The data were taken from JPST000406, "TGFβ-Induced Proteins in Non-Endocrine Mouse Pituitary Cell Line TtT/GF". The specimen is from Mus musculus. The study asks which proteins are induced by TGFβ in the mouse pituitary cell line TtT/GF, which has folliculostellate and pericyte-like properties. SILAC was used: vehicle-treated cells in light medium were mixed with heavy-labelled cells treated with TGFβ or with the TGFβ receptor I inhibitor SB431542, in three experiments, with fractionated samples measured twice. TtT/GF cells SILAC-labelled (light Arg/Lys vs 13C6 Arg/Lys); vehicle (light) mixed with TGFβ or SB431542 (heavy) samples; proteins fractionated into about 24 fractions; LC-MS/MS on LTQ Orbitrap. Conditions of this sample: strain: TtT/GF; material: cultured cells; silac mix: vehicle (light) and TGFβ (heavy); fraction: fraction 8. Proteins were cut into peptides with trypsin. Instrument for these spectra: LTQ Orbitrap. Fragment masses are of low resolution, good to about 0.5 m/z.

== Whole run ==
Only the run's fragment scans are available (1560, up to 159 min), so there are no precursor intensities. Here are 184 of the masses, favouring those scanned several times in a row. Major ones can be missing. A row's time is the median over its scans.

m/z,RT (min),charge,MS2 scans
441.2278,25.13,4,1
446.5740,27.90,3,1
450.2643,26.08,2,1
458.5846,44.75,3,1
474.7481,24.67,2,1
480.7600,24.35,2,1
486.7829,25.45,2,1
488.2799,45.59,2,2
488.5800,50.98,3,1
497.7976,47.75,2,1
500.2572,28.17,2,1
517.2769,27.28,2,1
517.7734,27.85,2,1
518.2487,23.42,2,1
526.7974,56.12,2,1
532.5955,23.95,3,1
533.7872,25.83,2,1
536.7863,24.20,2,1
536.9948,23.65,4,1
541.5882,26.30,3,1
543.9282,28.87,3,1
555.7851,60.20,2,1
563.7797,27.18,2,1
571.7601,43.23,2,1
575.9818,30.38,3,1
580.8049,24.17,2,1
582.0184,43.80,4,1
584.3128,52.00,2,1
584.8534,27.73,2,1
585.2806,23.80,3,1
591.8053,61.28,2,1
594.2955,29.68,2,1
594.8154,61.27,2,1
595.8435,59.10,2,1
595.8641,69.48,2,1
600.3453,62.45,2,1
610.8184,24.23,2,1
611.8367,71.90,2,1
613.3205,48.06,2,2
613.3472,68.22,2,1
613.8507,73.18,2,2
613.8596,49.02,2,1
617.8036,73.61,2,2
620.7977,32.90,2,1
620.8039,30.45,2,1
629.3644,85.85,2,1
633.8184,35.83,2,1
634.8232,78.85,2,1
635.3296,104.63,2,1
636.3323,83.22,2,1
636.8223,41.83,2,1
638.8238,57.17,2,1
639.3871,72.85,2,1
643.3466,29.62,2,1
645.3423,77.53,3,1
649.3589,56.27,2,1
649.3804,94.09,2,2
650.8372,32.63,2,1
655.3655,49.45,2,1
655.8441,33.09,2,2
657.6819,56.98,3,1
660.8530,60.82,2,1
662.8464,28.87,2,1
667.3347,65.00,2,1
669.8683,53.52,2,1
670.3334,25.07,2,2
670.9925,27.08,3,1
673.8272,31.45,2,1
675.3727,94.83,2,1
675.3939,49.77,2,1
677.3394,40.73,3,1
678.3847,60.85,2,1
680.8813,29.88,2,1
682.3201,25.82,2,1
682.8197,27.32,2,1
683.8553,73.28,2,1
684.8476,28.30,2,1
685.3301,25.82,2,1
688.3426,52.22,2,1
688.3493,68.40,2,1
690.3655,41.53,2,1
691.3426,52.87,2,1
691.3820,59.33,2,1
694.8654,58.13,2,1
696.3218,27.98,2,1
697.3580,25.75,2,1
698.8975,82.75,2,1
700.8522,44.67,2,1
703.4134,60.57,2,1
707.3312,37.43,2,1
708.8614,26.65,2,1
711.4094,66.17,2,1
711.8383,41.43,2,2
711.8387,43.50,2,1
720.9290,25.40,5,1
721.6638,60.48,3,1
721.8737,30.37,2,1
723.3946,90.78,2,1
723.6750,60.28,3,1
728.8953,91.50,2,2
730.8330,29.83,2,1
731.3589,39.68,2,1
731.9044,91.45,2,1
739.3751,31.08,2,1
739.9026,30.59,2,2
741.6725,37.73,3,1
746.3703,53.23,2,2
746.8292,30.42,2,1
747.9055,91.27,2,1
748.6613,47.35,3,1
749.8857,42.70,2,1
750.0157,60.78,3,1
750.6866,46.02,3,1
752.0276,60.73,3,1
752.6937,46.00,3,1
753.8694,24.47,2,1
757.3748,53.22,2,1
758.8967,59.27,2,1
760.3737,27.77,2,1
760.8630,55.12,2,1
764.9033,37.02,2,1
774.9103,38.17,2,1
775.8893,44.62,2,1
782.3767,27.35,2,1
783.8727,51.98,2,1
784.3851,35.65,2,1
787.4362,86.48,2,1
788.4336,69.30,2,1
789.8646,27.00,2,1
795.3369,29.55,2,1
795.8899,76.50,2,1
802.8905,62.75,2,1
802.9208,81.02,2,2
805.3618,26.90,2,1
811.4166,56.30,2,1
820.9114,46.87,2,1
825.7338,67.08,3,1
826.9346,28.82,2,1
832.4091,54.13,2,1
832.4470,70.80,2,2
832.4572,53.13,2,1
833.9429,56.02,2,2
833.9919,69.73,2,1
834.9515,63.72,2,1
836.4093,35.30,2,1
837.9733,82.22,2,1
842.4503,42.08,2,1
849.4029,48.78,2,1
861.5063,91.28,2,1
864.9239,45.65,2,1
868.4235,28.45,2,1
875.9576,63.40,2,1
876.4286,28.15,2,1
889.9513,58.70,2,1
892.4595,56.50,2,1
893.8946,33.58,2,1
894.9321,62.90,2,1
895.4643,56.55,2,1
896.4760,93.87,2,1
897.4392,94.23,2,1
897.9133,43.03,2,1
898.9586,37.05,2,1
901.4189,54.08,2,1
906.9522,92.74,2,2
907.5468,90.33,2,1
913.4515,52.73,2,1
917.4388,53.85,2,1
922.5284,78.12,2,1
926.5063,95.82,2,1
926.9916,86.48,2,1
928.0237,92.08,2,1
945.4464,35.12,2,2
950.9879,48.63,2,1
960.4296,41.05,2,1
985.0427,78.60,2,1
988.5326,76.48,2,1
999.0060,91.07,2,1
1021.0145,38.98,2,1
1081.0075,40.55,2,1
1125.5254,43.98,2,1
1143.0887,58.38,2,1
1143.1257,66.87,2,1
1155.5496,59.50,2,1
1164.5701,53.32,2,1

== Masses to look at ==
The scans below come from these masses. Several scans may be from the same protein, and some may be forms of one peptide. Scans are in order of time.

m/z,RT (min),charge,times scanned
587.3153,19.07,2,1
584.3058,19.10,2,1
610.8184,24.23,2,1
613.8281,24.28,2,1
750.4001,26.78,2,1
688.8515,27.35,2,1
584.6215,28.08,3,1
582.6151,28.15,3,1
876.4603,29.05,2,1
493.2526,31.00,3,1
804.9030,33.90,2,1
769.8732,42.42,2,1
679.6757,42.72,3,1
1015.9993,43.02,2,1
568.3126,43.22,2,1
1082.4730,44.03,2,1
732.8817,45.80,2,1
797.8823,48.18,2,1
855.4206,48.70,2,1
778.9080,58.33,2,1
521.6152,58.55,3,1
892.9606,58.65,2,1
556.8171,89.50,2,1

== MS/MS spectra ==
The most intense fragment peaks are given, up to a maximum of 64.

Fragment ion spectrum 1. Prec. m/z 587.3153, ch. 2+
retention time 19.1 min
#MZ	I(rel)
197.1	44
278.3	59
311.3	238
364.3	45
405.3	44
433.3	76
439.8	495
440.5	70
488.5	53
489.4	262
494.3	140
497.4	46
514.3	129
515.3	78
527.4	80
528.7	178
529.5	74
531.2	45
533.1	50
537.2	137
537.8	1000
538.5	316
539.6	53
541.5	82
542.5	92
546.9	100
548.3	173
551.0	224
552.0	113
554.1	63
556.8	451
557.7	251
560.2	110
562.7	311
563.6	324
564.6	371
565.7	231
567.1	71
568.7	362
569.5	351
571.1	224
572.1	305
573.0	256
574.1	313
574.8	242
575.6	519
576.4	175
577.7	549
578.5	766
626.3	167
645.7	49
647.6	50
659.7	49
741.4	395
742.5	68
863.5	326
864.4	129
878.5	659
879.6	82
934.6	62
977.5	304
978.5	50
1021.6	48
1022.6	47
Candidate sequences:
#1 VPVHDVTDASK[Label:13C(6)], secure
From: Filamin-A (Flna, Q8BTM8)
Matched peaks: 197.1 = b2 | 278.3 = b3-18 | 311.3 = y3 | 405.3 = a4 | 433.3 = b4 | 439.8 = y8^2 | 489.4 = y9^2 | 527.4 = y5 | 537.8 = y10^2 | 548.3 = b5 | 578.5 = precursor-18^2 | 626.3 = y6 | 741.4 = y7 | 742.5 = y7 M+1 | 863.5 = b8 | 864.4 = b8 M+1 | 878.5 = y8 | 879.6 = y8 M+1 | 934.6 = b9 | 977.5 = y9 | 978.5 = y9 M+1 | 1021.6 = b10

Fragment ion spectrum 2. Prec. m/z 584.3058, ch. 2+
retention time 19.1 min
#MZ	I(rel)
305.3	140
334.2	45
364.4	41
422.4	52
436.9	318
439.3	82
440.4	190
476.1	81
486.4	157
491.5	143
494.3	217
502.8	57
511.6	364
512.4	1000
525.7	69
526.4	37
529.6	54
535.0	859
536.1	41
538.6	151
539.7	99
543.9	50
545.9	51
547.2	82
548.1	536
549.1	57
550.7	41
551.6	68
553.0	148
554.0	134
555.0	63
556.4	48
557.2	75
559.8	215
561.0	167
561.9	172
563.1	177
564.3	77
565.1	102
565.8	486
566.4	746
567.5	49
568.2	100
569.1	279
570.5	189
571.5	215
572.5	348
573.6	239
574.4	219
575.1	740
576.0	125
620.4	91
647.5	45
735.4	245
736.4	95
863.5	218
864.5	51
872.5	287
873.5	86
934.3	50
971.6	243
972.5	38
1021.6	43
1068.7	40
Compared with scan 1, the neutral mass is about 6.02 Da lighter. The peaks in common include scan 1's b8 and b10. Moved by the same mass, divided by the ion's charge: scan 1's y3 to 305.3, y6 to 620.4, y7 to 735.4, y8 to 872.5, y8^2 to 436.9.
Candidate sequences:
#1 VPVHDVTDASK, secure
From: Filamin-A (Flna, Q8BTM8)
Matched peaks: 305.3 = y3 | 436.9 = y8^2 | 486.4 = y9^2 | 511.6 = b10^2 | 535.0 = y10^2 | 575.1 = precursor-18^2 | 620.4 = y6 | 647.5 = b6 | 735.4 = y7 | 736.4 = y7 M+1 | 863.5 = b8 | 864.5 = b8 M+1 | 872.5 = y8 | 873.5 = y8 M+1 | 971.6 = y9 | 972.5 = y9 M+1 | 1021.6 = b10 | 1068.7 = y10

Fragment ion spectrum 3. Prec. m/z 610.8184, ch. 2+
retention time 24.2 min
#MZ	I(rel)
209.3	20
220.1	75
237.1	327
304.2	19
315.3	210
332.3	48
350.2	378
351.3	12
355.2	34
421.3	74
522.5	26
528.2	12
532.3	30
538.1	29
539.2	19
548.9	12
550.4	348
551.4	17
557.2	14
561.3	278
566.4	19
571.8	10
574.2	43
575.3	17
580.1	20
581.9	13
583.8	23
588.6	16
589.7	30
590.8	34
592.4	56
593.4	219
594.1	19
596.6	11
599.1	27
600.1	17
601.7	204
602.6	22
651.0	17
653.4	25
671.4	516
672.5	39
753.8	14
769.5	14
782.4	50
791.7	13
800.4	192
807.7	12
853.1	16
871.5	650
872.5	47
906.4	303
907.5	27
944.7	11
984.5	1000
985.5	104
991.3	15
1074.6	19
Candidate sequences:
#1 VHLAEPSGDPAK, secure
From: 14 kDa phosphohistidine phosphatase (Phpt1, Q9DAK9)
Matched peaks: 220.1 = b2-17 | 237.1 = b2 | 315.3 = y3 | 332.3 = b3-18 | 350.2 = b3 | 351.3 = b3 M+1 | 421.3 = b4 | 532.3 = b5-18 | 550.4 = b5 | 551.4 = b5 M+1 | 561.3 = y11^2 | 574.2 = y6 | 575.3 = y6 M+1 | 601.7 = precursor-18^2 | 653.4 = y7-18 | 671.4 = y7 | 672.5 = y7 M+1 | 782.4 = y8-18 | 800.4 = y8 | 871.5 = y9 | 872.5 = y9 M+1 | 906.4 = b9 | 907.5 = b9 M+1 | 984.5 = y10 | 1074.6 = b11

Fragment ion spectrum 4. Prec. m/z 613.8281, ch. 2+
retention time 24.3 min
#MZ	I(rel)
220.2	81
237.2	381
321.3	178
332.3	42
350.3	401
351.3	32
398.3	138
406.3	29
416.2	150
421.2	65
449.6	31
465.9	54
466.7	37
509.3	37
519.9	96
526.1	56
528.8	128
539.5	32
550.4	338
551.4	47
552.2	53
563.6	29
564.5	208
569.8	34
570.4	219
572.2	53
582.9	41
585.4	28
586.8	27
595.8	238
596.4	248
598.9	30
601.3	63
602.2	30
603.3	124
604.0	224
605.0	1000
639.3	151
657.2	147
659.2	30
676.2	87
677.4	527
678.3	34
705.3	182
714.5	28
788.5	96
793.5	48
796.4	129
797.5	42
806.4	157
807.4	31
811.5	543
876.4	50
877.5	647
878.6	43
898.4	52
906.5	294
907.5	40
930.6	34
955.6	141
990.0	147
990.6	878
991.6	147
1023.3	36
Against scan 3, the neutral mass is about 6.02 Da heavier. The peaks in common include scan 3's b2, b3, b4, b5 and b9. Moved by the same mass: scan 3's y3 to 321.3, y7 to 677.4, y8 to 806.4, y9 to 877.5, y10 to 990.6.
Candidate sequences:
#1 VHLAEPSGDPAK[Label:13C(6)], secure
From: 14 kDa phosphohistidine phosphatase (Phpt1, Q9DAK9)
Matched peaks: 220.2 = b2-17 | 237.2 = b2 | 321.3 = y3 | 332.3 = b3-18 | 350.3 = b3 | 351.3 = b3 M+1 | 421.2 = b4 | 550.4 = b5 | 551.4 = b5 M+1 | 564.5 = y11^2 | 605.0 = precursor-18^2 | 677.4 = y7 | 678.3 = y7 M+1 | 788.5 = y8-18 | 806.4 = y8 | 807.4 = y8 M+1 | 877.5 = y9 | 878.6 = y9 M+1 | 906.5 = b9 | 907.5 = b9 M+1 | 990.6 = y10 | 991.6 = y10 M+1

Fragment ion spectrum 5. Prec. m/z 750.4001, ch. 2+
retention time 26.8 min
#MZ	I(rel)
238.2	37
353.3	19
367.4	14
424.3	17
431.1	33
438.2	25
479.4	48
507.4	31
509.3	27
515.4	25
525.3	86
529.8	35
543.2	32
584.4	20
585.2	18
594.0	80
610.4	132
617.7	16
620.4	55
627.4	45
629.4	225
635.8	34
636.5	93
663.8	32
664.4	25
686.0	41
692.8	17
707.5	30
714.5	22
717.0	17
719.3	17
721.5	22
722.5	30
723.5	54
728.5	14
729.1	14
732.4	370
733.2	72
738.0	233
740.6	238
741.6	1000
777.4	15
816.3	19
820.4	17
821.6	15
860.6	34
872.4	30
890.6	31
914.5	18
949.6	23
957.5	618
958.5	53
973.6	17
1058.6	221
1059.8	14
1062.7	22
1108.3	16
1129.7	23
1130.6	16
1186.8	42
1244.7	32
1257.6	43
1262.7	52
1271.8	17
Candidate sequences:
#1 EIAGATPHITAAEGR[Label:13C(6)], secure
From: MICOS complex subunit Mic60 (Immt, Q8CAQ8)
Matched peaks: 238.2 = y2 | 424.3 = b5-18 | 438.2 = y4 | 479.4 = y9^2 | 509.3 = y5 | 515.4 = a6 | 525.3 = b6-18 | 529.8 = y10^2 | 543.2 = b6 | 594.0 = y12^2 | 610.4 = y6 | 620.4 = y13-18^2 | 629.4 = y13^2 | 686.0 = y14^2 | 723.5 = y7 | 741.6 = precursor-18^2 | 777.4 = b8 | 860.6 = y8 | 890.6 = b9 | 957.5 = y9 | 958.5 = y9 M+1 | 973.6 = b10-18 | 1058.6 = y10 | 1059.8 = y10 M+1 | 1062.7 = b11 | 1129.7 = y11 | 1130.6 = y11 M+1 | 1186.8 = y12 | 1244.7 = b13-18 | 1262.7 = b13

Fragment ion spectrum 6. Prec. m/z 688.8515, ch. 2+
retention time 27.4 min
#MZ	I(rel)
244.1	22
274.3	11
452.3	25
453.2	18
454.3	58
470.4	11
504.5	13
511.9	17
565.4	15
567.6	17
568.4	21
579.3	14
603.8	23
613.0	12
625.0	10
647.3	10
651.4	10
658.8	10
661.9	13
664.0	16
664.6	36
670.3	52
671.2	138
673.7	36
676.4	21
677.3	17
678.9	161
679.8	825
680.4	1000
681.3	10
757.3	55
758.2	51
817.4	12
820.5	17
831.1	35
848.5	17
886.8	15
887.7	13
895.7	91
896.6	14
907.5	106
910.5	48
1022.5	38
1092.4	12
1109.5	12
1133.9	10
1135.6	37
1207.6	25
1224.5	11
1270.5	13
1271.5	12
Candidate sequences:
#1 QLLDSGVC[Carbamidomethyl]HVDK[Label:13C(6)], secure
From: KN motif and ankyrin repeat domain-containing protein 2 (Kank2, Q8BX02)
Matched peaks: 452.3 = b4-18 | 454.3 = y8^2 | 568.4 = y10^2 | 679.8 = precursor-18^2 | 907.5 = y8 | 1022.5 = y9 | 1135.6 = y10 | 1207.6 = b11-17

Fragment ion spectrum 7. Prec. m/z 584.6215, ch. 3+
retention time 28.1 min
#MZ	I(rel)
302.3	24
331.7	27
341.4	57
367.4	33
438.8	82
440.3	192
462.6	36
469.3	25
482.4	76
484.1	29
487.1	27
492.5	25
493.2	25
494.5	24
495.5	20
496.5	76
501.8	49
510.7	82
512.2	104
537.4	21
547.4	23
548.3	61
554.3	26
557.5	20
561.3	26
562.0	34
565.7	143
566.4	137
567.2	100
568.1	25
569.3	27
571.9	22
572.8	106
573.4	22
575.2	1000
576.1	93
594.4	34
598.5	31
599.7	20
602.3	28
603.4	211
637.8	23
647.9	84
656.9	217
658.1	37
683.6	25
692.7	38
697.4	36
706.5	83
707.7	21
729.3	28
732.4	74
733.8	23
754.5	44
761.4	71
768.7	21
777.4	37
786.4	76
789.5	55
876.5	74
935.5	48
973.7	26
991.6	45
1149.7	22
Candidate sequences:
#1 LHQVSPVDSGEYVC[Carbamidomethyl]R[Label:13C(6)], secure
From: Basement membrane-specific heparan sulfate proteoglycan core protein (Hspg2, E9PZ16)
Matched peaks: 341.4 = y2 | 438.8 = y7^2 or b8^2 | 440.3 = y3 | 482.4 = b9^2 | 496.5 = y8^2 | 510.7 = b10^2 | 548.3 = b5-17 | 566.4 = b11-18^2 | 575.2 = b11^2 | 594.4 = y10^2 | 603.4 = y4 | 647.9 = b12-18^2 | 656.9 = b12^2 | 706.5 = b13^2 | 732.4 = y5 | 761.4 = b7 | 786.4 = b14^2 | 789.5 = y6 | 991.6 = y8 | 1149.7 = b11

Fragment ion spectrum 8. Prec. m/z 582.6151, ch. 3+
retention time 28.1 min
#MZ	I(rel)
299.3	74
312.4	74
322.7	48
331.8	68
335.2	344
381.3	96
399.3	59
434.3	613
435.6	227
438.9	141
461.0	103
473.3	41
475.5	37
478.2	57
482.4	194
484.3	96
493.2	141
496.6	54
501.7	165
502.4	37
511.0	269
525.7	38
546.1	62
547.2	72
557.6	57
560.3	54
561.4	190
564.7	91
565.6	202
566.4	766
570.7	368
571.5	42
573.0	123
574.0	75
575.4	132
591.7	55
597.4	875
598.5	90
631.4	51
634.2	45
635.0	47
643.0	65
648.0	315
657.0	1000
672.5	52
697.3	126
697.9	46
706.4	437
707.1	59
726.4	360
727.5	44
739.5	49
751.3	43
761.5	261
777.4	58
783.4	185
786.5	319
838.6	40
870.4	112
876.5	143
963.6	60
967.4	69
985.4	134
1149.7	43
Relative to scan 7, this peptide measures about 6.02 Da lighter. Recurring here: scan 7's b7, b9^2, b10^2, b11, b11^2, b12^2, b13^2 and b14^2. Moved by the same mass: that scan's y2 to 335.2, y3 to 434.3, y4 to 597.4, y5 to 726.4, y6 to 783.4.
Candidate sequences:
#1 LHQVSPVDSGEYVC[Carbamidomethyl]R, secure
From: Basement membrane-specific heparan sulfate proteoglycan core protein (Hspg2, E9PZ16)
Matched peaks: 299.3 = y4^2 | 331.8 = b6^2 | 335.2 = y2 | 381.3 = b7^2 | 434.3 = y3 | 435.6 = y7^2 | 438.9 = b8^2 | 473.3 = b9-18^2 | 478.2 = b4 | 482.4 = b9^2 | 484.3 = y8-18^2 | 493.2 = y8^2 | 511.0 = b10^2 | 566.4 = b11-18^2 | 575.4 = b11^2 | 597.4 = y4 | 598.5 = y4 M+1 | 635.0 = y11^2 | 648.0 = b12-18^2 | 657.0 = b12^2 | 697.3 = b13-18^2 | 706.4 = b13^2 | 726.4 = y5 | 727.5 = y5 M+1 | 761.5 = b7 | 777.4 = b14-18^2 | 783.4 = y6 | 786.5 = b14^2 | 870.4 = y7 | 876.5 = b8 | 963.6 = b9 | 967.4 = y8-18 | 985.4 = y8 | 1149.7 = b11

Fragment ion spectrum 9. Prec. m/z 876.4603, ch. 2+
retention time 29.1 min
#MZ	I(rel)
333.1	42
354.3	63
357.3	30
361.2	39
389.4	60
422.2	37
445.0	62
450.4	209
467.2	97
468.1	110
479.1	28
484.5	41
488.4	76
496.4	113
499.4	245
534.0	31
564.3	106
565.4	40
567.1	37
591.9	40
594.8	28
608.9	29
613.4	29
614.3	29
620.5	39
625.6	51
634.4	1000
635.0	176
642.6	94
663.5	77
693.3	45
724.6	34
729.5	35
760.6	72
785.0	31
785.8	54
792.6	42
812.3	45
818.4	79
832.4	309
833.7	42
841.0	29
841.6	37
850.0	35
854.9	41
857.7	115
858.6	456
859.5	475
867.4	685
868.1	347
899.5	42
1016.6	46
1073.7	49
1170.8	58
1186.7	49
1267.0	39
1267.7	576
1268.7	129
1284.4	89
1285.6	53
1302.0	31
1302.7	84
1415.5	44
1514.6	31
Candidate sequences:
#1 EGGQLPPGHSVQDGVLR[Label:13C(6)], secure
From: Basement membrane-specific heparan sulfate proteoglycan core protein (Hspg2, E9PZ16)
Matched peaks: 354.3 = b4-18 | 450.4 = y4 | 467.2 = b5-18 | 468.1 = b5-17 | 564.3 = b6-18 | 634.4 = y12^2 | 693.3 = y6 | 792.6 = y7 | 867.4 = precursor-18^2 | 1016.6 = y9 | 1073.7 = y10 | 1267.7 = y12 | 1268.7 = y12 M+1 | 1302.7 = b13

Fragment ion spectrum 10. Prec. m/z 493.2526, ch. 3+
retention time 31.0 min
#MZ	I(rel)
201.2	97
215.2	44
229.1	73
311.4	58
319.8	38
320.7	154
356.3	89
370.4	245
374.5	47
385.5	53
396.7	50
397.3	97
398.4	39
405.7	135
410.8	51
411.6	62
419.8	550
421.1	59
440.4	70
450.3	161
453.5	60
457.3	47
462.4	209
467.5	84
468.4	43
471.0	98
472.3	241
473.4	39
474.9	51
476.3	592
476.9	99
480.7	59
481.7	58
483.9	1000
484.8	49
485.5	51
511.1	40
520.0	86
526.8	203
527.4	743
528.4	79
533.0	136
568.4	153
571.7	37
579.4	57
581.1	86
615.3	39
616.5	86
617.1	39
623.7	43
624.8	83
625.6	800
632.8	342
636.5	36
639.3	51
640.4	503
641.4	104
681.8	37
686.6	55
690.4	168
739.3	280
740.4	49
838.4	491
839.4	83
Candidate sequences:
#1 DLNHVC[Carbamidomethyl]VISETGK[Label:13C(6)], secure
From: Hypoxanthine-guanine phosphoribosyltransferase (Hprt1, P00493)
Matched peaks: 201.2 = a2 | 229.1 = b2 | 311.4 = y3 | 320.7 = y6^2 | 370.4 = y7^2 or b6^2 | 419.8 = b7^2 | 440.4 = y4 | 450.3 = y8^2 | 476.3 = b8^2 | 520.0 = b9^2 | 527.4 = y5 | 528.4 = y5 M+1 | 568.4 = y10^2 | 579.4 = b5 | 616.5 = y11-18^2 | 625.6 = y11^2 | 640.4 = y6 | 641.4 = y6 M+1 | 681.8 = y12^2 | 739.3 = b6 | 740.4 = b6 M+1 | 838.4 = b7 | 839.4 = b7 M+1

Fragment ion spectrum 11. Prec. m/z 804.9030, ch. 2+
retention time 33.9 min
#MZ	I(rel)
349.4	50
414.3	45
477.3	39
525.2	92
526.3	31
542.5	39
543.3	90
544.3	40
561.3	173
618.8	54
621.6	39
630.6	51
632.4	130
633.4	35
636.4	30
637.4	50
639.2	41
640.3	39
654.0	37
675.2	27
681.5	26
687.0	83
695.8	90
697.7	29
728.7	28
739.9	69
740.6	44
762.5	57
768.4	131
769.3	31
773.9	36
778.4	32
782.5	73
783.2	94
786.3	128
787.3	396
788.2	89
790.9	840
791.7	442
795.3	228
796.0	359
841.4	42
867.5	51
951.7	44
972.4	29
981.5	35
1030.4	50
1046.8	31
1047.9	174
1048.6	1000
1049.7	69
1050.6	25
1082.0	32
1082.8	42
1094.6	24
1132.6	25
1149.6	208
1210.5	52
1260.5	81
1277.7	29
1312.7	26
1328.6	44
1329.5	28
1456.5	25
Candidate sequences:
#1 SMLQTPPDQNLSGSK[Label:13C(6)], secure
From: Serine/arginine repetitive matrix protein 2 (Srrm2, Q8BTI8)
Matched peaks: 525.2 = y10^2 | 543.3 = b5-18 | 561.3 = b5 | 687.0 = y13-18^2 | 695.8 = y13^2 | 796.0 = precursor-18^2 | 981.5 = b9-17 | 1030.4 = y10-18 | 1048.6 = y10 | 1049.7 = y10 M+1 | 1094.6 = b10-18 | 1132.6 = y11-17 | 1149.6 = y11 | 1260.5 = y12-17 | 1277.7 = y12 | 1312.7 = b12 | 1456.5 = b14

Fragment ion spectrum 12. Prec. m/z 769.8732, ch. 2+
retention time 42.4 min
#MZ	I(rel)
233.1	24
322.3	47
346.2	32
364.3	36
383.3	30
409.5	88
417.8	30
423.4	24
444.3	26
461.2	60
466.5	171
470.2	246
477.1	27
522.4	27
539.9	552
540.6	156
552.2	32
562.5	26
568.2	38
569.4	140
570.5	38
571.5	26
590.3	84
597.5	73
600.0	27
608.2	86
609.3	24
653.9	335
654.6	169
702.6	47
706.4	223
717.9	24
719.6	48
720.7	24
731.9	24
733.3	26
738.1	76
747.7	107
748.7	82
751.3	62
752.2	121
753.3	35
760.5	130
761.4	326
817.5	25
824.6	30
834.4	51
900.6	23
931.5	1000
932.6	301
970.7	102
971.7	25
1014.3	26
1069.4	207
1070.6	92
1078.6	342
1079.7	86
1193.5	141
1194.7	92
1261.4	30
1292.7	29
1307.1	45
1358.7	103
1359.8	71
Candidate sequences:
#1 TMLDFPQHVSSDR[Label:13C(6)], secure
From: Neurolysin, mitochondrial (Nln, Q91YP2)
Matched peaks: 233.1 = b2 | 346.2 = b3 | 383.3 = y3 | 417.8 = y7^2 | 461.2 = b4 | 466.5 = y8^2 | 470.2 = y4 | 539.9 = y9^2 | 552.2 = y5-17 | 569.4 = y5 | 570.5 = y5 M+1 | 590.3 = b5-18 | 597.5 = y10^2 | 608.2 = b5 | 609.3 = b5 M+1 | 653.9 = y11^2 | 706.4 = y6 | 719.6 = y12^2 | 817.5 = y7-17 | 834.4 = y7 | 931.5 = y8 | 932.6 = y8 M+1 | 970.7 = b8 | 971.7 = b8 M+1 | 1069.4 = b9 | 1070.6 = b9 M+1 | 1078.6 = y9 | 1079.7 = y9 M+1 | 1193.5 = y10 | 1358.7 = b12 | 1359.8 = b12 M+1

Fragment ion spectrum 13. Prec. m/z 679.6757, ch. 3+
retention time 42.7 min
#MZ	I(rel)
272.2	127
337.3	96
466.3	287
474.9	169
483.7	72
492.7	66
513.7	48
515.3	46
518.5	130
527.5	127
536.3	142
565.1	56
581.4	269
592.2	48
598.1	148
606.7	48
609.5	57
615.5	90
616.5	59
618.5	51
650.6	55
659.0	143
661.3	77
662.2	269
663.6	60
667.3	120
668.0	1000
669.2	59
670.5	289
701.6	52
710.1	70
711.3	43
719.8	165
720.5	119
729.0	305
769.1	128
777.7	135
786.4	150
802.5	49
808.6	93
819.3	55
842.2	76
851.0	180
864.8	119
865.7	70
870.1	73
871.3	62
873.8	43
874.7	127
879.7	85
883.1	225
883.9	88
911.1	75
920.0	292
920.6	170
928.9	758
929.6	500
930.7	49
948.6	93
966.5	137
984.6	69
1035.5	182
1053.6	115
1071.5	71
Candidate sequences:
#1 NLHQSGFSLSGTQVDEGVR[Label:13C(6)], secure
From: Dihydropyrimidinase-related protein 3 (Dpysl3, Q62188)
Matched peaks: 337.3 = y3 | 466.3 = y4 | 474.9 = y9-18^2 | 492.7 = b9^2 | 527.5 = y10^2 or b10-18^2 | 536.3 = b10^2 | 581.4 = y5 | 615.5 = b12^2 | 670.5 = b13-18^2 | 719.8 = b14-18^2 | 729.0 = b14^2 | 786.4 = b15^2 | 808.6 = y7 | 851.0 = b16^2 | 879.7 = b17^2 | 920.0 = b18-18^2 | 928.9 = b18^2 | 966.5 = y9 | 984.6 = b9 | 1053.6 = y10 | 1071.5 = b10

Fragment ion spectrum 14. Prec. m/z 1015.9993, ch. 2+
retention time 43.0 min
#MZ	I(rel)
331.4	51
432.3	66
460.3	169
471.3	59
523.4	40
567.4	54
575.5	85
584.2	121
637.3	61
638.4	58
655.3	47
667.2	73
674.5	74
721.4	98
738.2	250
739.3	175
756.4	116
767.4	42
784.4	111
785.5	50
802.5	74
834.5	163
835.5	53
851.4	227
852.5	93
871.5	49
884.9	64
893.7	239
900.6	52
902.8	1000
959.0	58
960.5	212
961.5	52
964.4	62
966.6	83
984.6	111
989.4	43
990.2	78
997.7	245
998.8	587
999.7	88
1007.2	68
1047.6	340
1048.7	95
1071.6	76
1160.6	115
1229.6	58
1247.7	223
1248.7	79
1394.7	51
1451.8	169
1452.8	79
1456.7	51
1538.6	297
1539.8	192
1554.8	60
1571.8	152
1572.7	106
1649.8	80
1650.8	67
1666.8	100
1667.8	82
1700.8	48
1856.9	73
Relative to scan 13, the neutral mass is about 6.02 Da lighter. Recurring here: that scan's b9 and b10. Shifted by that mass: that scan's y3 to 331.4, y4 to 460.3, y5 to 575.5, y7 to 802.5, y9 to 960.5.
Candidate sequences:
#1 NLHQSGFSLSGTQVDEGVR, secure
From: Dihydropyrimidinase-related protein 3 (Dpysl3, Q62188)
Matched peaks: 331.4 = y3 | 460.3 = y4 | 575.5 = y5 | 637.3 = b6 | 674.5 = y6 | 756.4 = a7 | 767.4 = b7-17 | 784.4 = b7 | 802.5 = y7 | 871.5 = b8 | 902.8 = y17^2 | 959.0 = y18^2 | 960.5 = y9 | 961.5 = y9 M+1 | 966.6 = b9-18 | 984.6 = b9 | 1007.2 = precursor-18^2 | 1047.6 = y10 | 1048.7 = y10 M+1 | 1071.6 = b10 | 1160.6 = y11 | 1229.6 = b12 | 1247.7 = y12 | 1248.7 = y12 M+1 | 1394.7 = y13 | 1451.8 = y14 | 1452.8 = y14 M+1 | 1456.7 = b14 | 1538.6 = y15 | 1539.8 = y15 M+1 | 1554.8 = b15-17 | 1571.8 = b15 | 1572.7 = b15 M+1 | 1649.8 = y16-17 | 1650.8 = y16-17 M+1 | 1666.8 = y16 | 1667.8 = y16 M+1 | 1700.8 = b16 | 1856.9 = b18

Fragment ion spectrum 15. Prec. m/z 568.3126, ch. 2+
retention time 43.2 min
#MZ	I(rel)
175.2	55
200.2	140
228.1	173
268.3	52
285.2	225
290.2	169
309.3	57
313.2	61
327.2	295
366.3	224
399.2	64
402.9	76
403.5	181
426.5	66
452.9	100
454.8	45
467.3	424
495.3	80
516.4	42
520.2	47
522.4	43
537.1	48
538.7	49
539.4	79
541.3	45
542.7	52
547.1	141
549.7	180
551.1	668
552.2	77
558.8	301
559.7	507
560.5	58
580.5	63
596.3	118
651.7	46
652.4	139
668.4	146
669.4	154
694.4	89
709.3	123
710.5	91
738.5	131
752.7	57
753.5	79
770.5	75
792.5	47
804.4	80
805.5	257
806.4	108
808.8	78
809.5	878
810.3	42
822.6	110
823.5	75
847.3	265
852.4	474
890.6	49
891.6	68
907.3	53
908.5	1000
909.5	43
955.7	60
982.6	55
Candidate sequences:
#1 NLVDNITGQR[Label:13C(6)], secure
From: Plectin (Plec, Q9QXS1)
Matched peaks: 200.2 = a2 | 228.1 = b2 | 327.2 = b3 | 366.3 = y3 | 454.8 = y8^2 | 467.3 = y4 | 539.4 = b5-17 | 559.7 = precursor-18^2 | 580.5 = y5 | 652.4 = b6-17 | 669.4 = b6 | 694.4 = y6 | 753.5 = b7-17 | 770.5 = b7 | 792.5 = y7-17 | 809.5 = y7 | 810.3 = y7 M+1 | 890.6 = y8-18 | 908.5 = y8 | 909.5 = y8 M+1 | 955.7 = b9

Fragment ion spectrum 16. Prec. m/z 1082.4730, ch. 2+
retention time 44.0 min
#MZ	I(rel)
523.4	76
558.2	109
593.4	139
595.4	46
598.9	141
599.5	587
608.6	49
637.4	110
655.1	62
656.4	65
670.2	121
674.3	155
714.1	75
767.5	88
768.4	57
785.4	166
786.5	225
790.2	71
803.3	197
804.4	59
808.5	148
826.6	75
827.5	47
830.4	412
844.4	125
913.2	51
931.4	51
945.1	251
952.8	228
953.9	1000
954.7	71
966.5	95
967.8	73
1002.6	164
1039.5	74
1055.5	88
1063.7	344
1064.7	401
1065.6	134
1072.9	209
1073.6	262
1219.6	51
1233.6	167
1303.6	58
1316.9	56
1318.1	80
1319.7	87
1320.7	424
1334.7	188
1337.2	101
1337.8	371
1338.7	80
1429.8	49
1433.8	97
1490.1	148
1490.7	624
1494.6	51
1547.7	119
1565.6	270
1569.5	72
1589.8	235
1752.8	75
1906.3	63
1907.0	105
Candidate sequences:
#1 C[Carbamidomethyl]PPGYVGLSC[Carbamidomethyl]QDC[Carbamidomethyl]APGYTR[Label:13C(6)], secure
From: Basement membrane-specific heparan sulfate proteoglycan core protein (Hspg2, E9PZ16)
Matched peaks: 599.5 = y5 | 656.4 = b6-18 | 670.2 = y6 | 674.3 = b6 | 786.5 = y14-18^2 | 826.6 = b8-18 | 827.5 = b8-18 M+1 | 830.4 = y7 | 844.4 = b8 | 931.4 = b9 | 945.1 = y17-18^2 or y8 | 953.9 = y17^2 | 1002.6 = y18^2 | 1055.5 = y9-18 | 1219.6 = b11 | 1233.6 = y10 | 1303.6 = y11-17 | 1320.7 = y11 | 1334.7 = b12 | 1433.8 = y12 | 1490.7 = y13 | 1494.6 = b13 | 1547.7 = b14-18 | 1565.6 = b14 | 1589.8 = y14 | 1752.8 = y15 | 1907.0 = y17

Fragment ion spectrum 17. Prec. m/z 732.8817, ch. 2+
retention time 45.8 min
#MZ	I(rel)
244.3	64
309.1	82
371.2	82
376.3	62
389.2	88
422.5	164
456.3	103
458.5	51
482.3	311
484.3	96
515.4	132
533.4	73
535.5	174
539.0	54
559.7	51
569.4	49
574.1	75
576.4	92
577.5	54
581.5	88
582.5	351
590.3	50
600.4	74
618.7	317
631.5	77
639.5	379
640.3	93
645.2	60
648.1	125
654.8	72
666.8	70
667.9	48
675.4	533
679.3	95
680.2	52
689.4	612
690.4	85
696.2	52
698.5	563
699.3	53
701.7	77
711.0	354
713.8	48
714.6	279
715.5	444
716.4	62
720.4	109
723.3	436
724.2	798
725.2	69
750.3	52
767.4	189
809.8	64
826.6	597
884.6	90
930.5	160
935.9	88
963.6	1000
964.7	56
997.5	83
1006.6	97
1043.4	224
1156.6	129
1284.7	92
Candidate sequences:
#1 DADSIHQYLLQR[Label:13C(6)], secure
From: Puromycin-sensitive aminopeptidase (Npepps, Q11011)
Matched peaks: 309.1 = y2 | 371.2 = b4-18 | 389.2 = b4 | 422.5 = y3 | 482.3 = y7^2 | 484.3 = b5-18 | 535.5 = y4 | 539.0 = y8^2 | 582.5 = y9^2 | 639.5 = b6 | 675.4 = y11^2 | 698.5 = y5 | 699.3 = y5 M+1 | 724.2 = precursor-18^2 | 750.3 = b7-17 | 767.4 = b7 | 826.6 = y6 | 930.5 = b8 | 963.6 = y7 | 964.7 = y7 M+1 | 1043.4 = b9 | 1156.6 = b10 | 1284.7 = b11

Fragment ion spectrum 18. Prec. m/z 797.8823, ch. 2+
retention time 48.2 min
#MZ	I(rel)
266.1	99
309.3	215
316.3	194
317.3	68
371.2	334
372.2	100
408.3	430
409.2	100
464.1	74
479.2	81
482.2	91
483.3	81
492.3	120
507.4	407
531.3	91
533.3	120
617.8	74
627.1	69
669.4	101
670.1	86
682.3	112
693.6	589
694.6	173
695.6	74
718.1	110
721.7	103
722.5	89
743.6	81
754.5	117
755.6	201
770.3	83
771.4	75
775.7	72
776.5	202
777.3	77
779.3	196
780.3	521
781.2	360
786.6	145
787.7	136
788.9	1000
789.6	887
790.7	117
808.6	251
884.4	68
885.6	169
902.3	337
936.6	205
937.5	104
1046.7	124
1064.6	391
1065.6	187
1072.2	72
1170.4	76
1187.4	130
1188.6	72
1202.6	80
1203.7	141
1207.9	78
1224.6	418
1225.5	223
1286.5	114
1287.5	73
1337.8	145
Candidate sequences:
#1 C[Carbamidomethyl]PLC[Carbamidomethyl]QQDWVVQR[Label:13C(6)], secure
From: RING-box protein 2 (Rnf7, Q9WTZ1)
Matched peaks: 309.3 = y2 | 371.2 = b3 | 372.2 = b3 M+1 | 408.3 = y3 | 409.2 = y3 M+1 | 507.4 = y4 | 531.3 = b4 | 669.4 = y10^2 | 693.6 = y5 | 694.6 = y5 M+1 | 718.1 = y11^2 | 770.3 = b6-17 | 788.9 = precursor-18^2 | 808.6 = y6 | 884.4 = b7-18 | 902.3 = b7 | 936.6 = y7 | 937.5 = y7 M+1 | 1046.7 = y8-18 | 1064.6 = y8 | 1065.6 = y8 M+1 | 1170.4 = b9-17 | 1187.4 = b9 | 1188.6 = b9 M+1 | 1224.6 = y9 | 1225.5 = y9 M+1 | 1286.5 = b10 | 1287.5 = b10 M+1 | 1337.8 = y10

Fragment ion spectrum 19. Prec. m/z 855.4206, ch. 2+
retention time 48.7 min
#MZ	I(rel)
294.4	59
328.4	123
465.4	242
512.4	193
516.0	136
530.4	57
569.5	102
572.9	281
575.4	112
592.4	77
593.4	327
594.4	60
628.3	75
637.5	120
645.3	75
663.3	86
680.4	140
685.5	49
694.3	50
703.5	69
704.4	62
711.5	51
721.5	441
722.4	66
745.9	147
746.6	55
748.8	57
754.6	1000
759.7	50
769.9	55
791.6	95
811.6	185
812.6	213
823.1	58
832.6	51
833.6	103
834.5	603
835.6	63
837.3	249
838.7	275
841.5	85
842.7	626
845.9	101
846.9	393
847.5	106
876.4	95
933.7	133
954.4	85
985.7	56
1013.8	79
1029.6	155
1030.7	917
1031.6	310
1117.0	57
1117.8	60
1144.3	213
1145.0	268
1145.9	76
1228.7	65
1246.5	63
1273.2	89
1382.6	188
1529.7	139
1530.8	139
Candidate sequences:
#1 SDSFENPVLQQHFR[Label:13C(6)], secure
From: X-ray repair cross-complementing protein 6 (Xrcc6, P23475)
Matched peaks: 328.4 = y2 | 465.4 = y3 | 516.0 = y8^2 | 572.9 = y9^2 | 575.4 = y4-18 | 593.4 = y4 | 594.4 = y4 M+1 | 637.5 = y10^2 | 663.3 = b6-17 | 680.4 = b6 | 703.5 = y5-18 | 721.5 = y5 | 722.4 = y5 M+1 | 754.6 = y12^2 | 834.5 = y6 | 835.6 = y6 M+1 | 846.9 = precursor-18^2 | 876.4 = b8 | 933.7 = y7 | 1013.8 = y8-17 | 1030.7 = y8 | 1031.6 = y8 M+1 | 1117.8 = b10 | 1228.7 = b11-17 | 1382.6 = b12 | 1529.7 = b13 | 1530.8 = b13 M+1

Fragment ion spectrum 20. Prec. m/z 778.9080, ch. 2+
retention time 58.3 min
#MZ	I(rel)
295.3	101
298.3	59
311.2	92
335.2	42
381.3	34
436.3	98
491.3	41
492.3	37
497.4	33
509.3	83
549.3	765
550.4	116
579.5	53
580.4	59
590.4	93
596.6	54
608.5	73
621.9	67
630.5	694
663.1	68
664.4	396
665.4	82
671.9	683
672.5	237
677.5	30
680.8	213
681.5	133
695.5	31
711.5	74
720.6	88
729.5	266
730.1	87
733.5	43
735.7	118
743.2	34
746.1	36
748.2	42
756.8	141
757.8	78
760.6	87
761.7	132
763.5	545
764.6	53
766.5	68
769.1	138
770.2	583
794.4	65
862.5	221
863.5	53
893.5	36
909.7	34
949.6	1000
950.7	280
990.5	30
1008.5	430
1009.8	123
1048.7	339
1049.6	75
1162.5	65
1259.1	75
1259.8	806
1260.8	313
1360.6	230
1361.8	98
Candidate sequences:
#1 VPTPNVSVVDLTC[Carbamidomethyl]R, secure
From: Glyceraldehyde-3-phosphate dehydrogenase (Gapdh, P16858) (or a close relative)
Matched peaks: 298.3 = b3 | 335.2 = y2 | 436.3 = y3 | 491.3 = b5-18 | 509.3 = b5 | 549.3 = y4 | 550.4 = y4 M+1 | 580.4 = a6 | 590.4 = b6-18 | 608.5 = b6 | 630.5 = y11^2 | 664.4 = y5 | 665.4 = y5 M+1 | 671.9 = y12-18^2 | 677.5 = b7-18 | 680.8 = y12^2 | 695.5 = b7 | 720.6 = y13-18^2 | 729.5 = y13^2 | 763.5 = y6 | 764.6 = y6 M+1 | 766.5 = a8 | 770.2 = precursor-18^2 | 794.4 = b8 | 862.5 = y7 | 863.5 = y7 M+1 | 893.5 = b9 | 949.6 = y8 | 950.7 = y8 M+1 | 1008.5 = b10 | 1048.7 = y9 | 1049.6 = y9 M+1 | 1162.5 = y10 | 1259.8 = y11 | 1260.8 = y11 M+1 | 1360.6 = y12 | 1361.8 = y12 M+1

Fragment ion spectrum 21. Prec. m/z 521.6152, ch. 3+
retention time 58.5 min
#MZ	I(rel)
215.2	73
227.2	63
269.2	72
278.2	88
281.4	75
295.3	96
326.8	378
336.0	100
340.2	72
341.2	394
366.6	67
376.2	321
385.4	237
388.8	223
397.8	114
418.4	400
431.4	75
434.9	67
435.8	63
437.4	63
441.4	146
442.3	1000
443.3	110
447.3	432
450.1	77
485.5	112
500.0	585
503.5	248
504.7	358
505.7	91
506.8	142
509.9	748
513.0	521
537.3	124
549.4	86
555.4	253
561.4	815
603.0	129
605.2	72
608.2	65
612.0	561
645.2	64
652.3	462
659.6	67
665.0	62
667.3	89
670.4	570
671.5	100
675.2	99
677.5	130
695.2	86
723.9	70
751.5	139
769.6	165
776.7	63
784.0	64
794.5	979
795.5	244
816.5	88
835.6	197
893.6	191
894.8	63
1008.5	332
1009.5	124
Against scan 20, the neutral mass is about 6.02 Da heavier. Recurring here: scan 20's b8, b9 and b10. Shifted by that mass: scan 20's y2 to 341.2, y3 to 442.3, y4 to 555.4, y5 to 670.4.
Candidate sequences:
#1 VPTPNVSVVDLTC[Carbamidomethyl]R[Label:13C(6)], secure
From: Glyceraldehyde-3-phosphate dehydrogenase (Gapdh, P16858) (or a close relative)
Matched peaks: 278.2 = y4^2 | 336.0 = y5^2 | 341.2 = y2 | 385.4 = y6^2 | 388.8 = b8-18^2 | 397.8 = b8^2 | 434.9 = y7^2 | 442.3 = y3 | 443.3 = y3 M+1 | 447.3 = b9^2 | 504.7 = b10^2 | 537.3 = y4-18 | 555.4 = y4 | 561.4 = b11^2 | 603.0 = b12-18^2 | 612.0 = b12^2 | 670.4 = y5 | 671.5 = y5 M+1 | 675.2 = y12-18^2 | 751.5 = y6-18 | 794.5 = b8 | 795.5 = b8 M+1 | 893.6 = b9 | 894.8 = b9 M+1 | 1008.5 = b10 | 1009.5 = b10 M+1

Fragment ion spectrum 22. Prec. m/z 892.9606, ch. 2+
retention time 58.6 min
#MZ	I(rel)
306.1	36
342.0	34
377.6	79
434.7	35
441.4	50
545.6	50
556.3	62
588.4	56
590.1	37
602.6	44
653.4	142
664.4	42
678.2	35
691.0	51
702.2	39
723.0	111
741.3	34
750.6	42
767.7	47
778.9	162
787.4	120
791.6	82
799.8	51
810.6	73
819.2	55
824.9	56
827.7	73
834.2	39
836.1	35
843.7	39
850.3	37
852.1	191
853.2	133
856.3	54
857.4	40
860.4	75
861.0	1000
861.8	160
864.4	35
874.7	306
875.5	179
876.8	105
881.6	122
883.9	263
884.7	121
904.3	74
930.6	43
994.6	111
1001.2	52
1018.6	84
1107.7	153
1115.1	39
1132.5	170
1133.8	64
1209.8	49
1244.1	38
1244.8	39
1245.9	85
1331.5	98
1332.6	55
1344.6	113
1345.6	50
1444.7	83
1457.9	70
Candidate sequences:
#1 NPEISHLLNNPDIM[Oxidation]R[Label:13C(6)], secure
From: Ubiquilin-2 (Ubqln2, Q9QZM0)
Matched peaks: 556.3 = y4 | 653.4 = y5 | 678.2 = b6 | 723.0 = y12^2 | 787.4 = y13^2 | 791.6 = b7 | 836.1 = y14^2 | 864.4 = y7-17 | 881.6 = y7 | 883.9 = precursor-18^2 | 994.6 = y8 | 1018.6 = b9 | 1107.7 = y9 | 1132.5 = b10 | 1244.8 = y10 | 1331.5 = y11 | 1332.6 = y11 M+1 | 1344.6 = b12 | 1345.6 = b12 M+1 | 1444.7 = y12 | 1457.9 = b13

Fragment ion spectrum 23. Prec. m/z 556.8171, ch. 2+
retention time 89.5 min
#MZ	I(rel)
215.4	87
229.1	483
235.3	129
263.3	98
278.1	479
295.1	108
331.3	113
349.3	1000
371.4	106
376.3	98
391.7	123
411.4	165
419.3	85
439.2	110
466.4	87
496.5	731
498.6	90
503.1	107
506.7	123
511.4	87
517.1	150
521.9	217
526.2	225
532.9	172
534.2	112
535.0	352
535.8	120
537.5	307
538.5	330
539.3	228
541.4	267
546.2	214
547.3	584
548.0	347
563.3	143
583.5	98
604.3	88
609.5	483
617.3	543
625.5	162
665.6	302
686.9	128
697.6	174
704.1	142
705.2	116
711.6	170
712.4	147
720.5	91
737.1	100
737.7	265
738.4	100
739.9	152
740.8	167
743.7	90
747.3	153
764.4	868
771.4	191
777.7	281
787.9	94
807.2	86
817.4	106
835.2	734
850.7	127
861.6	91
Candidate sequences:
#1 DFLQLFAPR[Label:13C(6)], probable
From: Transforming growth factor beta-1-induced transcript 1 protein (Tgfb1i1, Q62219)
Matched peaks: 235.3 = a2 | 263.3 = b2 | 278.1 = y2 | 331.3 = y3-18 | 349.3 = y3 | 376.3 = b3 | 496.5 = y4 | 548.0 = precursor-18^2 | 609.5 = y5 | 617.3 = b5 | 747.3 = b6-17 | 764.4 = b6 | 817.4 = b7-18 | 850.7 = y7

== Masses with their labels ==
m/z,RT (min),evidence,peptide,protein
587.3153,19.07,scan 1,VPVHDVTDASK[Label:13C(6)],Flna
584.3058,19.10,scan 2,VPVHDVTDASK,Flna
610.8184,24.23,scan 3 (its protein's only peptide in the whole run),VHLAEPSGDPAK,Phpt1 (rests on one peptide)
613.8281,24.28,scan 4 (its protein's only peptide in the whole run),VHLAEPSGDPAK[Label:13C(6)],Phpt1 (rests on one peptide)
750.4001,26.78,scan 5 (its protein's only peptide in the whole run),EIAGATPHITAAEGR[Label:13C(6)],Immt (rests on one peptide)
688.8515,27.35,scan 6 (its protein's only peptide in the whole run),QLLDSGVC[Carbamidomethyl]HVDK[Label:13C(6)],Kank2 (rests on one peptide)
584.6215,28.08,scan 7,LHQVSPVDSGEYVC[Carbamidomethyl]R[Label:13C(6)],Hspg2
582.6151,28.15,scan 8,LHQVSPVDSGEYVC[Carbamidomethyl]R,Hspg2
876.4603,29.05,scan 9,EGGQLPPGHSVQDGVLR[Label:13C(6)],Hspg2
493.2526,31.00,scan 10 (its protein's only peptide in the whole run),DLNHVC[Carbamidomethyl]VISETGK[Label:13C(6)],Hprt1 (rests on one peptide)
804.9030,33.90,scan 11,SMLQTPPDQNLSGSK[Label:13C(6)],Srrm2
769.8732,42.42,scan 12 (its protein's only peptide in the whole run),TMLDFPQHVSSDR[Label:13C(6)],Nln (rests on one peptide)
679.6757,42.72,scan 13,NLHQSGFSLSGTQVDEGVR[Label:13C(6)],Dpysl3
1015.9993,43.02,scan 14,NLHQSGFSLSGTQVDEGVR,Dpysl3
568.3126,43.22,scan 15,NLVDNITGQR[Label:13C(6)],Plec
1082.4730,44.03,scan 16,C[Carbamidomethyl]PPGYVGLSC[Carbamidomethyl]QDC[Carbamidomethyl]APGYTR[Label:13C(6)],Hspg2
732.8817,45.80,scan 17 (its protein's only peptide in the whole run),DADSIHQYLLQR[Label:13C(6)],Npepps (rests on one peptide)
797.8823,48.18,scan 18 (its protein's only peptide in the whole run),C[Carbamidomethyl]PLC[Carbamidomethyl]QQDWVVQR[Label:13C(6)],Rnf7 (rests on one peptide)
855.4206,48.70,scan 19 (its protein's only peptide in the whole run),SDSFENPVLQQHFR[Label:13C(6)],Xrcc6 (rests on one peptide)
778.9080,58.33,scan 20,VPTPNVSVVDLTC[Carbamidomethyl]R,Gapdh (or a close relative)
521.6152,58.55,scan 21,VPTPNVSVVDLTC[Carbamidomethyl]R[Label:13C(6)],Gapdh (or a close relative)
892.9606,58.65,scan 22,NPEISHLLNNPDIM[Oxidation]R[Label:13C(6)],Ubqln2
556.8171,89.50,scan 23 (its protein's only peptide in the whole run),DFLQLFAPR[Label:13C(6)],Tgfb1i1 (rests on one peptide)

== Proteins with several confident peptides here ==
- Scans 7, 8, 9 and 16: 3 peptides of Basement membrane-specific heparan sulfate proteoglycan core protein (Hspg2, E9PZ16). These scans cover residues 1532-1550, 2394-2408 and 3432-3448 of its 4383 residues.